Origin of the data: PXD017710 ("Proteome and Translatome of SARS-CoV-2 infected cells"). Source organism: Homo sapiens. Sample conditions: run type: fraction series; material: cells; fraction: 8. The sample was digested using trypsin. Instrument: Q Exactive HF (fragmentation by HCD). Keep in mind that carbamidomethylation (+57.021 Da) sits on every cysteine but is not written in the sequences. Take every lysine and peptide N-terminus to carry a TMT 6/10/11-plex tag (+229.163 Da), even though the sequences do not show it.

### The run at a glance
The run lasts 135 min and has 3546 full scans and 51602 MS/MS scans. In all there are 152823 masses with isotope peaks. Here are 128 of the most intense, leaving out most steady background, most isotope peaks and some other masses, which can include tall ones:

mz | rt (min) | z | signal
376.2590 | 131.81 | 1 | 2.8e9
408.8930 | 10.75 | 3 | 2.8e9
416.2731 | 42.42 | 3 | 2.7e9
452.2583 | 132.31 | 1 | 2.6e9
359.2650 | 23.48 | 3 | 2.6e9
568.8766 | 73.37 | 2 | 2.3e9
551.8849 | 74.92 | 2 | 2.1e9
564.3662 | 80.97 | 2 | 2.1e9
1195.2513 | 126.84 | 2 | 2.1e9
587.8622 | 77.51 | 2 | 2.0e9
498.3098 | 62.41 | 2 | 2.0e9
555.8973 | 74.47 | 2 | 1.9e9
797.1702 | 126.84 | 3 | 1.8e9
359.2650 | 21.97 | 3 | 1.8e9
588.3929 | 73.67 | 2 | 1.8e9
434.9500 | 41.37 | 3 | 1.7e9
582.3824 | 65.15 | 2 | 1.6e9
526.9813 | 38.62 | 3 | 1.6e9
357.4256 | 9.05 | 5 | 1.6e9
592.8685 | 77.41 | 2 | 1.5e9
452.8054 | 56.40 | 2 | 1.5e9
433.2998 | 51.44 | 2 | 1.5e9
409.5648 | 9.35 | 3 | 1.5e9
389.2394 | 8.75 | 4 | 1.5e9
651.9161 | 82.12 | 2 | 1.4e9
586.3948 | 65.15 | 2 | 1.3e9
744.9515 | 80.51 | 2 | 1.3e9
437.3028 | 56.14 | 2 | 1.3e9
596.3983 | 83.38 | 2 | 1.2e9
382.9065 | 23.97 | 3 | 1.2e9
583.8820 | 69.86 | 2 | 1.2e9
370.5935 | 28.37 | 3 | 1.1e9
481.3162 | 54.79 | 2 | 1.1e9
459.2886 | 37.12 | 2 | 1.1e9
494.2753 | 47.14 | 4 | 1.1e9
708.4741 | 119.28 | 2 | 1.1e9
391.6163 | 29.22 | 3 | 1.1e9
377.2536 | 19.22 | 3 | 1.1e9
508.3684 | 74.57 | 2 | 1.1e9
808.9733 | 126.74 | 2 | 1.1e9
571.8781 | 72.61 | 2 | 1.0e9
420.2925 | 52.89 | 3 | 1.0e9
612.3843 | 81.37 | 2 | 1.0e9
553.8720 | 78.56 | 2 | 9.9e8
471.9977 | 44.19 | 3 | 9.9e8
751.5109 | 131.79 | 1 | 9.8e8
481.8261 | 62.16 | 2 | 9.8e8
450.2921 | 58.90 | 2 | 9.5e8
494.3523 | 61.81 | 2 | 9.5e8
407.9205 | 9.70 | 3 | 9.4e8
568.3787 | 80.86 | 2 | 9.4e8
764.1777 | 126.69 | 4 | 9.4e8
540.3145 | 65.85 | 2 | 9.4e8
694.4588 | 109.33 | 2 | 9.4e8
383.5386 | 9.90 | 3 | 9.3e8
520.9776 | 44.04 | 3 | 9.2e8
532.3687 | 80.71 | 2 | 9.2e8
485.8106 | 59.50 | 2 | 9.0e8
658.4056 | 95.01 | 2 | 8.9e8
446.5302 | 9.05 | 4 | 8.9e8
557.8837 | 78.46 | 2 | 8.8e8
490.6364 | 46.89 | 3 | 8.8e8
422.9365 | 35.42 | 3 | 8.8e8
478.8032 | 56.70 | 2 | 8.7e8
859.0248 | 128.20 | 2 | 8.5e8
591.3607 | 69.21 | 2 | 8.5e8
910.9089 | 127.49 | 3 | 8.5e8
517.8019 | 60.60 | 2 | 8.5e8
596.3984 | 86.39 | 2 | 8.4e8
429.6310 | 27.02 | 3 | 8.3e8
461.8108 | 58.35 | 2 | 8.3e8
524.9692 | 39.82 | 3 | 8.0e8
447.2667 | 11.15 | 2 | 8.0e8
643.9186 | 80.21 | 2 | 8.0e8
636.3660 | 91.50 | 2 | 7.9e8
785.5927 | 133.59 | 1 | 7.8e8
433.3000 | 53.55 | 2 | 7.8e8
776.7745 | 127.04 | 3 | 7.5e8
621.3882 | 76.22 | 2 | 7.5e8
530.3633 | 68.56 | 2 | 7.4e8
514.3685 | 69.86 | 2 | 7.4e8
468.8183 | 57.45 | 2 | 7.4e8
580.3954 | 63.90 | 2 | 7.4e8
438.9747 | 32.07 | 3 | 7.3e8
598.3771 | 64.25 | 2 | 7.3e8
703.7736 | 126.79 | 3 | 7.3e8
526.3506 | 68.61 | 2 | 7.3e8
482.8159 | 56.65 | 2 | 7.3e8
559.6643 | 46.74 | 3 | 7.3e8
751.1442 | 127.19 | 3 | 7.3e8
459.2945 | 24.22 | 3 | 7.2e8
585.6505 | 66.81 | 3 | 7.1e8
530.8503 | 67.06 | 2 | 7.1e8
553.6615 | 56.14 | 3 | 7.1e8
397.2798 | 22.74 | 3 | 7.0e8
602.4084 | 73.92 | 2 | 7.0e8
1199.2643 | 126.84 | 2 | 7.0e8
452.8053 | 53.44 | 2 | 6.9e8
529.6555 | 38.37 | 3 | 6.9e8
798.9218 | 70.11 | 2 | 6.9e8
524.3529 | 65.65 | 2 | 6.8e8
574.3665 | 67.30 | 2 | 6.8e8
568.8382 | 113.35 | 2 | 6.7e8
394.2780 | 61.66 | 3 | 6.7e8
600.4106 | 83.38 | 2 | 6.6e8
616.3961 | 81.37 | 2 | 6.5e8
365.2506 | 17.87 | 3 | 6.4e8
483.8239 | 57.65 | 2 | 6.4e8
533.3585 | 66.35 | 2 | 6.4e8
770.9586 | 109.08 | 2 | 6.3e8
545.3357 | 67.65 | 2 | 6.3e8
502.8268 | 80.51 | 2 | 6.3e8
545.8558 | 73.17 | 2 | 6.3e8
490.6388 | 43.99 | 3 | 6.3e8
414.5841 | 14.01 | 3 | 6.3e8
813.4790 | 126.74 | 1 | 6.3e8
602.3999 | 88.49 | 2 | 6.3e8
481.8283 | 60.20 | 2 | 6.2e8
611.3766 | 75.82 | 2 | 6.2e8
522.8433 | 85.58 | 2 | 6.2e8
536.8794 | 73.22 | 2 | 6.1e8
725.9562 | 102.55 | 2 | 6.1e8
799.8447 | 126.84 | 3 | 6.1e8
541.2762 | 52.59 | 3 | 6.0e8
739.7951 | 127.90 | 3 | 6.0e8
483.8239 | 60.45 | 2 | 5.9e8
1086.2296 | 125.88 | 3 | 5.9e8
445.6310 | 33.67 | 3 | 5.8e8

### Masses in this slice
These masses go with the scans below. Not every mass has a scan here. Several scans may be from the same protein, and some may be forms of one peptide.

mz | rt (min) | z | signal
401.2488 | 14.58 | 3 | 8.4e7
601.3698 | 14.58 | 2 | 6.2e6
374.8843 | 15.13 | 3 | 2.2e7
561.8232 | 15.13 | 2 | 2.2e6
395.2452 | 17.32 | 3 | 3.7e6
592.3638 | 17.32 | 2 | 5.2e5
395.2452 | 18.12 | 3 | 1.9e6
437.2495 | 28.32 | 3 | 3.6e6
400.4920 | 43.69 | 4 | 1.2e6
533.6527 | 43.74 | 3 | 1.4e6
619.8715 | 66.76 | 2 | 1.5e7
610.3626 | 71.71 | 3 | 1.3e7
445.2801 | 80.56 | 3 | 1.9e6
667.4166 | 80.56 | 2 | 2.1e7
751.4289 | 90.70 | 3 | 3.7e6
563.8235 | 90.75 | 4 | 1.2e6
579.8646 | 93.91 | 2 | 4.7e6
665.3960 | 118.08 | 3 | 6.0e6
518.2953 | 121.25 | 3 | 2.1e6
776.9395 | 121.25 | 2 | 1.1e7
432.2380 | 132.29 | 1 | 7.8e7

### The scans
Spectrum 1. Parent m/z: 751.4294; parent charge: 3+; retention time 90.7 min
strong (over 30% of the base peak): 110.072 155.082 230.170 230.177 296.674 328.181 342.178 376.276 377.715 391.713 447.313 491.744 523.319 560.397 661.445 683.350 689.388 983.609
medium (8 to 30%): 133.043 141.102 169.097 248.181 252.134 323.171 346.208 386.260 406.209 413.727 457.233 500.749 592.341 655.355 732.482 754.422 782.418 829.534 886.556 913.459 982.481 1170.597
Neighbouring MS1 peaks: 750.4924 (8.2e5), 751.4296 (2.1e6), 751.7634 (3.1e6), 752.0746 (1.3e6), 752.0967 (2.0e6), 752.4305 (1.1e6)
Putative peptide: GVHCVMSLGVPGPATLAK - secure
Fragment assignments:
342.178,b4++
447.313,y2
230.170,intact tag
391.713,b5++
376.276,y1
110.072,immonium H
523.319,b3
491.744,b7-H2O++
983.609,y8
661.445,y4
560.397,y3
683.350,b4
155.082,internal PG
252.134,internal PGP
782.418,b5
386.260,b2
1170.597,b9
457.233,b6++
133.043,immonium C(cam)
886.556,y7
500.749,b7++
913.459,b6
829.534,y6
169.097,internal PA
732.482,y5
982.481,b7-H2O
323.171,internal PGPA
754.422,a5
655.355,a4
141.102,internal PA-CO

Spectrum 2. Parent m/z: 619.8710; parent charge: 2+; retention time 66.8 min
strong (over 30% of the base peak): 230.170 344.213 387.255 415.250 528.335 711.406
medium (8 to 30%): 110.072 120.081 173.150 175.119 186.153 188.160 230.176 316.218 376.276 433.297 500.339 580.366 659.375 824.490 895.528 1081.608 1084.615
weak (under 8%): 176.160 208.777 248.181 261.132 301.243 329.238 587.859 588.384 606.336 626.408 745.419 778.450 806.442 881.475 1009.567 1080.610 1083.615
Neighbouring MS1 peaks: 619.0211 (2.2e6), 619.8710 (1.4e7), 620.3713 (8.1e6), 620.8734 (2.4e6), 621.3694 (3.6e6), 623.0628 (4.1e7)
Putative peptide: NAIMFGK - secure
Fragment assignments:
230.170,intact tag
415.250,b2
344.213,b1
528.335,b3
711.406,y4
387.255,a2
659.375,b4
580.366,y3
433.297,y2
376.276,y1
316.218,a1
500.339,a3
824.490,y5
895.528,y6
120.081,immonium F
806.442,b5
778.450,a5

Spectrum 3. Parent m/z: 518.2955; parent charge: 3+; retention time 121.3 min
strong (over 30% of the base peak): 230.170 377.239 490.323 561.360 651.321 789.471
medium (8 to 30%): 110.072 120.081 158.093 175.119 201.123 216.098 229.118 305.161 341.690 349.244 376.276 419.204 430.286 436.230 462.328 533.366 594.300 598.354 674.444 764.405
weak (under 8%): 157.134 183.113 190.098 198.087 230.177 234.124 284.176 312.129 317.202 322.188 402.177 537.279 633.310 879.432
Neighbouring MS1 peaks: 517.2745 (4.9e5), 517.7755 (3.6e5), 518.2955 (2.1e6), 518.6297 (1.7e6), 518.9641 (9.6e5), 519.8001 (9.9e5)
Putative peptide: FLALDLGGTNFR - secure
Fragment assignments:
561.360,b3
651.321,y6
490.323,b2
789.471,b5
377.239,b1
230.170,intact tag
594.300,y5
175.119,y1
120.081,immonium F
674.444,b4
201.123,internal LD-CO
349.244,a1
462.328,a2
764.405,y7
158.093,y1-NH3
533.366,a3
305.161,y2-NH3
419.204,y3-NH3
436.230,y3
229.118,internal LD
216.098,internal TN
633.310,y6-H2O
322.188,y2
198.087,internal TN-H2O
537.279,y4
879.432,y8

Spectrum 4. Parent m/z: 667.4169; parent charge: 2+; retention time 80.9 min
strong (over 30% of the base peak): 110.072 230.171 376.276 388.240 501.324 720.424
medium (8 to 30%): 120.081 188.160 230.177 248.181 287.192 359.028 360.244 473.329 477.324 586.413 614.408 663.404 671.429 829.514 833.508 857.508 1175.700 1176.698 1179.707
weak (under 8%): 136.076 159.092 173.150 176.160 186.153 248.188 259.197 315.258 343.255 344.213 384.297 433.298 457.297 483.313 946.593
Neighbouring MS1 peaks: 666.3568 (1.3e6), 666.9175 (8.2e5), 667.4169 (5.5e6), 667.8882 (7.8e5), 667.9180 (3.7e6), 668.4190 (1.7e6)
Putative peptide: GTLIGWTK - secure
Fragment assignments:
230.171,intact tag
501.324,b3
388.240,b2
720.424,y4
376.276,y1
473.329,a3
614.408,b4
477.324,y2
671.429,b5
360.244,a2
833.508,y5
829.514,a6
287.192,b1
586.413,a4
857.508,b6
663.404,y3
159.092,immonium W
946.593,y6
259.197,a1
483.313,b3-H2O

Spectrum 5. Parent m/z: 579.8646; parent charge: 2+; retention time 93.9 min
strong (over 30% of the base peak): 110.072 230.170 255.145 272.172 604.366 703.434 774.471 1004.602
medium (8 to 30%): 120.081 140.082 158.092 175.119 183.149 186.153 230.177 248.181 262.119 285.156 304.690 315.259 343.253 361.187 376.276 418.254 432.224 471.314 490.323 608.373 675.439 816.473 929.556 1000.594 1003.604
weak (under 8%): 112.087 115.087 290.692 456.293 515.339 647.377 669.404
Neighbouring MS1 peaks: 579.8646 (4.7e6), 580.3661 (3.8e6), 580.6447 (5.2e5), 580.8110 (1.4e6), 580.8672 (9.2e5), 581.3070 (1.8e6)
Putative peptide: IFNVAIPR - secure
Fragment assignments:
230.170,intact tag
604.366,b3
703.434,b4
774.471,b5
255.145,y2-NH3
272.172,y2
816.473,y7
175.119,y1
343.253,b1
120.081,immonium F
315.259,a1
262.119,internal FN
675.439,a4
361.187,internal FNV
490.323,b2
432.224,internal FNVA
158.092,y1-NH3
285.156,internal NVA
669.404,y6
456.293,y4
112.087,immonium R-NH3

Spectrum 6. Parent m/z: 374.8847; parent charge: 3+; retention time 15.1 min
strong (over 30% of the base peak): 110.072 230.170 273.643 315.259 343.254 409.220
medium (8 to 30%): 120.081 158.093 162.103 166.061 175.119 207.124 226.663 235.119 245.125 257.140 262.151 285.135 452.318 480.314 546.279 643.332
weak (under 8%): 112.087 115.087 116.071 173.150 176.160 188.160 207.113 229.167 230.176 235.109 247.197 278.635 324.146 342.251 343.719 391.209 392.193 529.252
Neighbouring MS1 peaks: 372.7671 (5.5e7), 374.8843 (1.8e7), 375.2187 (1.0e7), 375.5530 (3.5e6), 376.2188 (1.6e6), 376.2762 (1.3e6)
Putative peptide: LHPHFSR - secure
Fragment assignments:
110.072,immonium H
230.170,intact tag
343.254,b1
409.220,y3
315.259,a1
273.643,y4++
175.119,y1
546.279,y4
235.119,internal HP
480.314,b2
452.318,a2
285.135,internal HF
262.151,y2
207.124,internal HP-CO
257.140,internal HF-CO
643.332,y5
120.081,immonium F
158.093,y1-NH3
245.125,y2-NH3
391.209,y3-H2O
392.193,y3-NH3
112.087,immonium R-NH3
207.113,internal FS-CO
235.109,internal FS
529.252,y4-NH3

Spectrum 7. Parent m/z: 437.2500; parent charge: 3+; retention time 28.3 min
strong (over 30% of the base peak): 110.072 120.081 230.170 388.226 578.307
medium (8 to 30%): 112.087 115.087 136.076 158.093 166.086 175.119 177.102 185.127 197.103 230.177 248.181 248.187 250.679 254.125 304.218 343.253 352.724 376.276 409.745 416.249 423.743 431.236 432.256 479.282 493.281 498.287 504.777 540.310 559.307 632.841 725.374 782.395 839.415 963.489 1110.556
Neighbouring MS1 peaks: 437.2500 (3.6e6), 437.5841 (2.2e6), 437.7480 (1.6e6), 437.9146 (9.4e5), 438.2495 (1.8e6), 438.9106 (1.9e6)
Putative peptide: no peptide assigned

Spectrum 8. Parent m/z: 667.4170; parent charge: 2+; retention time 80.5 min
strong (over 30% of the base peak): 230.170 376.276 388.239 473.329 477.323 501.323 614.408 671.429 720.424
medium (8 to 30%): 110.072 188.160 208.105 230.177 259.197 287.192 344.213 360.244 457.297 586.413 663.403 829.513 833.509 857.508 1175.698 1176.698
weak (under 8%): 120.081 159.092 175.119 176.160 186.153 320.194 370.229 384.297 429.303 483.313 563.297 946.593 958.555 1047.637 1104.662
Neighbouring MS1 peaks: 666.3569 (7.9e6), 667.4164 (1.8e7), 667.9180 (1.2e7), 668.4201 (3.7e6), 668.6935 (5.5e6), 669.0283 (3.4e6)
Same precursor as scan 4 and at about the same time. The peaks in common include scan 4's b5, b6, y1, y2, y3, y4, y5 and y6.
Putative peptide: GTLIGWTK - secure
Fragment assignments:
230.170,intact tag
501.323,b3
388.239,b2
720.424,y4
671.429,b5
473.329,a3
477.323,y2
614.408,b4
376.276,y1
360.244,a2
829.513,a6
287.192,b1
833.509,y5
663.403,y3
857.508,b6
586.413,a4
259.197,a1
159.092,immonium W
483.313,b3-H2O
946.593,y6
958.555,b7
1047.637,y7
370.229,b2-H2O

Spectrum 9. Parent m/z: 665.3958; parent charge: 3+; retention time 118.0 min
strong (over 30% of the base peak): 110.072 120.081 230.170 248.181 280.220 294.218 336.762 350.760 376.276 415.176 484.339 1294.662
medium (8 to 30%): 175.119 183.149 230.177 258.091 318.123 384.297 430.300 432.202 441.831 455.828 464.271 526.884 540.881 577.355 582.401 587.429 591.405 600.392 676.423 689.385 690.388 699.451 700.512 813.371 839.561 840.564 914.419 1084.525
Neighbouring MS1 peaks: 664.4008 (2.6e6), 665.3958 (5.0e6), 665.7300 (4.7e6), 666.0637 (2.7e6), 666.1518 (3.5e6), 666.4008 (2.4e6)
Putative peptide: KLPLGLTFSFPCR - secure
Fragment assignments:
230.170,intact tag
120.081,immonium F
415.176,y3-NH3
484.339,b5++
294.218,b1++
1294.662,y11
350.760,b2++
587.429,b1
540.881,b6++
1084.525,y9
914.419,y7
175.119,y1
455.828,b4++
432.202,y3
591.405,b7++
258.091,internal PC
813.371,y6
699.451,b9-H2O++
582.401,b7-H2O++
700.512,b2
318.123,y2-NH3

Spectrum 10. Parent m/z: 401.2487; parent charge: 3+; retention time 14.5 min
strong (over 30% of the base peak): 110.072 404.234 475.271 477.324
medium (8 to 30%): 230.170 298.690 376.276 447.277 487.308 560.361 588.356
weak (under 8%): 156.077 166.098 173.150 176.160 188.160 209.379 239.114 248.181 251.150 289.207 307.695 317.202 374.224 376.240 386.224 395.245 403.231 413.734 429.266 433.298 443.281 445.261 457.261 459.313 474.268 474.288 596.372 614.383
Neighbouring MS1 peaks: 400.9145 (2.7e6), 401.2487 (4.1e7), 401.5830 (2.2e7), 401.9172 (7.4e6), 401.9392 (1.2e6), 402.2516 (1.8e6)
Putative peptide: SSALHTK - secure
Fragment assignments:
110.072,immonium H
475.271,b3
477.324,y2
404.234,b2
447.277,a3
588.356,b4
230.170,intact tag
376.276,y1
560.361,a4
298.690,y3-H2O++
317.202,b1
376.240,a2
457.261,b3-H2O
596.372,y3-H2O
386.224,b2-H2O
239.114,internal HT
614.383,y3
459.313,y2-H2O
307.695,y3++
251.150,internal LH
413.734,b6++
395.245,precursor-H2O+++
289.207,a1

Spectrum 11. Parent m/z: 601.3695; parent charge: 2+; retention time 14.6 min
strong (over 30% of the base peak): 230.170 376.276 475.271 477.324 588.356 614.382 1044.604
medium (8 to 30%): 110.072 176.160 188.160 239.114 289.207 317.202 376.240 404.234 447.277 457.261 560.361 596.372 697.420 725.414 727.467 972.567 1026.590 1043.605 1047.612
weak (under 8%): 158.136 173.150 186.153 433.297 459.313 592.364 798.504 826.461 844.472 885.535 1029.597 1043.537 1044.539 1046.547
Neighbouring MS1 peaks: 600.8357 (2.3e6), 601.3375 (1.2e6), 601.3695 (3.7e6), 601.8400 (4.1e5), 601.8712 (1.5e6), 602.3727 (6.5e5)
The same neutral mass as scan 10, at another charge and at about the same time. Shared peaks include scan 10's b1, b2, b3, b4, y1, y2 and y3.
Putative peptide: SSALHTK - secure
Fragment assignments:
230.170,intact tag
475.271,b3
477.324,y2
588.356,b4
614.382,y3
376.276,y1
725.414,b5
404.234,b2
110.072,immonium H
447.277,a3
317.202,b1
560.361,a4
697.420,a5
289.207,a1
727.467,y4
596.372,y3-H2O
376.240,a2
239.114,internal HT
457.261,b3-H2O
885.535,y6
592.364,precursor-H2O++
826.461,b6
798.504,y5
459.313,y2-H2O

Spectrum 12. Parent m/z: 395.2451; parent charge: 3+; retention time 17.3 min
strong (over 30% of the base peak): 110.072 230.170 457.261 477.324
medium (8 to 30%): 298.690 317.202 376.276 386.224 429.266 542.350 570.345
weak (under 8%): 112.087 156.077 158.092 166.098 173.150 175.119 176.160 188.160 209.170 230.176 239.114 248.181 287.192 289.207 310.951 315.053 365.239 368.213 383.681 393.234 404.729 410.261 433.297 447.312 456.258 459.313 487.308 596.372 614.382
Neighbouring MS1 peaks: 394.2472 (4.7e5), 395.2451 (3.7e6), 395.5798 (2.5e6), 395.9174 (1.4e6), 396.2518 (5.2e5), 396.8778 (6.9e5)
Against scan 10, the neutral mass is about 18.01 Da lighter. Shared peaks include scan 10's b1, y1, y2 and y3. Moved by the same mass, divided by the ion's charge: scan 10's b2 to 386.224, b3 to 457.261, b4 to 570.345, b6++ to 404.729.
Putative peptide: SS[Dehydrated]ALHTK - probable
Fragment assignments:
110.072,immonium H
457.261,b3
230.170,intact tag
477.324,y2
386.224,b2
376.276,y1
429.266,a3
570.345,b4
317.202,b1
542.350,a4
298.690,y3-H2O++
289.207,a1
596.372,y3-H2O
239.114,internal HT
614.382,y3
459.313,y2-H2O
368.213,b2-H2O
404.729,b6++

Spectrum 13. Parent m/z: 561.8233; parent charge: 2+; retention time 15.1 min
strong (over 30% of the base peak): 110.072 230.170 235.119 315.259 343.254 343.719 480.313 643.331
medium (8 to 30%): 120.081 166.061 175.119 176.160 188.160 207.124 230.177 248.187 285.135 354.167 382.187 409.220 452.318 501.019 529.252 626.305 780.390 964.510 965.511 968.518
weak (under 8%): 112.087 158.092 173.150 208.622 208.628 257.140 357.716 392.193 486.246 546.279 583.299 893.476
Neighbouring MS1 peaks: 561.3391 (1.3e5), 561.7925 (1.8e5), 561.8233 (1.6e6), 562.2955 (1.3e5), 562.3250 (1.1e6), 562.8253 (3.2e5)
Same neutral mass as scan 6, in a different charge state and at about the same time. Recurring here: scan 6's b1, b2, y1, y3, y4 and y5.
Putative peptide: LHPHFSR - secure
Fragment assignments:
230.170,intact tag
235.119,internal HP
110.072,immonium H
480.313,b2
343.254,b1
643.331,y5
315.259,a1
207.124,internal HP-CO
175.119,y1
452.318,a2
285.135,internal HF
626.305,y5-NH3
780.390,y6
382.187,y6-NH3++
529.252,y4-NH3
120.081,immonium F
409.220,y3
158.092,y1-NH3
392.193,y3-NH3
546.279,y4
357.716,b4++
257.140,internal HF-CO
112.087,immonium R-NH3

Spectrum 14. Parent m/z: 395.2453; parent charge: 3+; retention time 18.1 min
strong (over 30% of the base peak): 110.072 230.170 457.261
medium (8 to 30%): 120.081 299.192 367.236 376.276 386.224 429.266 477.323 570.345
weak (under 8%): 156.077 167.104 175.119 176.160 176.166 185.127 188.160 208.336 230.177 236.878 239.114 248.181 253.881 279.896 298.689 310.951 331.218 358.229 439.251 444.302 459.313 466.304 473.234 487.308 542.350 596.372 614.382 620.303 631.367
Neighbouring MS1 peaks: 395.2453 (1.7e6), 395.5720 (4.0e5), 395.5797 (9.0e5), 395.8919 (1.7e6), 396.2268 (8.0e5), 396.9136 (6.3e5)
The same precursor as scan 12. A modification may sit on another residue here, which would move the fragments between the two sites. Shared peaks include scan 12's b2, b3, b4, y1, y2 and y3.
Putative peptide: S[Dehydrated]SALHTK - favoured; SS[Dehydrated]ALHTK - outside chance
Positional isomers that this scan does not fully resolve.
Fragment assignments (best match):
110.072,immonium H
457.261,b3
230.170,intact tag
477.323,y2
386.224,b2
376.276,y1
570.345,b4
429.266,a3
299.192,b1
542.350,a4
298.689,y3-H2O++
596.372,y3-H2O
358.229,a2
185.127,internal AL
459.313,y2-H2O
439.251,b3-H2O
614.382,y3
239.114,internal HT

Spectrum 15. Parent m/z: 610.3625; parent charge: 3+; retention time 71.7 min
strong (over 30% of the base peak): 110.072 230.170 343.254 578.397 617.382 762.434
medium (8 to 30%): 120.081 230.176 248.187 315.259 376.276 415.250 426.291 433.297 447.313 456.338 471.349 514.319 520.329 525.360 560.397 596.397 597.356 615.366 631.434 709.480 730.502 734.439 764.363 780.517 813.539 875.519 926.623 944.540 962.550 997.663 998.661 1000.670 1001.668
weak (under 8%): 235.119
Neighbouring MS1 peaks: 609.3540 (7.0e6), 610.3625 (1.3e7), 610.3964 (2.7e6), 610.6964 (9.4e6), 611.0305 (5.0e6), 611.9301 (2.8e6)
Putative peptide: GQVTFLSIHPSGK - secure
Fragment assignments:
230.170,intact tag
110.072,immonium H
617.382,y4
762.434,b5
944.540,b7-H2O
615.366,b4
376.276,y1
520.329,y3
962.550,b7
120.081,immonium F
875.519,b6
433.297,y2
514.319,b3
415.250,b2
597.356,b4-H2O
734.439,a5

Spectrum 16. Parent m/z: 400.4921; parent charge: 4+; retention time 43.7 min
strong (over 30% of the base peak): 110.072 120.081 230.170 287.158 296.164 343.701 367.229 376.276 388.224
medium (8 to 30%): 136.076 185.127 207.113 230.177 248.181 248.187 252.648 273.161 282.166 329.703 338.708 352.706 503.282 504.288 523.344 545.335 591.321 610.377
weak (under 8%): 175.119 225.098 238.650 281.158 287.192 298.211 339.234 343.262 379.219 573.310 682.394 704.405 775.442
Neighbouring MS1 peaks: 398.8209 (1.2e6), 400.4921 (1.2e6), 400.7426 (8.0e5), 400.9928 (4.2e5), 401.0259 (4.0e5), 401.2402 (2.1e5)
Putative peptide: HHSLALTSFK - secure
Fragment assignments:
120.081,immonium F
376.276,y1
296.164,b3++
110.072,immonium H
287.158,b3-H2O++
230.170,intact tag
343.701,b4-H2O++
367.229,b1
388.224,b5++
352.706,b4++
523.344,y2
252.648,b2++
185.127,internal LA
504.288,b2
591.321,b3
610.377,y3
379.219,b5-H2O++
339.234,a1
775.442,b5
704.405,b4
573.310,b3-H2O
298.211,internal LAL
225.098,internal HS

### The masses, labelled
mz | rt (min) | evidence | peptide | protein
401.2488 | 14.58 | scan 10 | SSALHTK | HKDC1
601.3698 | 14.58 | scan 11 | SSALHTK | HKDC1
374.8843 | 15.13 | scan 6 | LHPHFSR | HKDC1 (or a close relative)
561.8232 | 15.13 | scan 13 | LHPHFSR | HKDC1 (or a close relative)
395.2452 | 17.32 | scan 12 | SS[Dehydrated]ALHTK | HKDC1
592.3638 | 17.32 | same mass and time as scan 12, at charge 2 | SS[Dehydrated]ALHTK | HKDC1
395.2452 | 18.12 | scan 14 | S[Dehydrated]SALHTK (site uncertain) | HKDC1
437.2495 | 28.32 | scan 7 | unknown | -
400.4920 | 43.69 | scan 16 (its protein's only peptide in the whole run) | HHSLALTSFK | TSEN34 (rests on one peptide)
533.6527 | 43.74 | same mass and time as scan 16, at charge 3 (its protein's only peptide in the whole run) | HHSLALTSFK | TSEN34 (rests on one peptide)
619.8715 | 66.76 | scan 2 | NAIMFGK | SUPT16H
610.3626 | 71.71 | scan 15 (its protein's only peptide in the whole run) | GQVTFLSIHPSGK | PAK1IP1 (rests on one peptide)
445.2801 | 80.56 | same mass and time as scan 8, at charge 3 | GTLIGWTK | HKDC1
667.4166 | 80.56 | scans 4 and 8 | GTLIGWTK | HKDC1
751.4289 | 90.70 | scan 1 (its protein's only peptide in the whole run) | GVHCVMSLGVPGPATLAK | FLYWCH2 (rests on one peptide)
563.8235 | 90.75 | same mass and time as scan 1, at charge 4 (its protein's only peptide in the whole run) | GVHCVMSLGVPGPATLAK | FLYWCH2 (rests on one peptide)
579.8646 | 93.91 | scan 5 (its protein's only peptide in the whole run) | IFNVAIPR | FBXO3 (rests on one peptide)
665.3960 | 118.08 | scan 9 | KLPLGLTFSFPCR | HKDC1
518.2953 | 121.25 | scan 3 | FLALDLGGTNFR | HKDC1 (or a close relative)
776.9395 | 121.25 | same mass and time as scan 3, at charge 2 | FLALDLGGTNFR | HKDC1 (or a close relative)
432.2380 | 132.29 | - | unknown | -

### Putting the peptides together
- Scans 3, 4, 6, 8, 9, 10, 11, 12, 13 and 14: 5 peptides of Hexokinase HKDC1 (HKDC1, Q2TB90). These scans cover residues 147-159, 325-331, 528-539, 613-620 and 866-872 of its 917 residues. 2 of the peptides could also come from a close relative.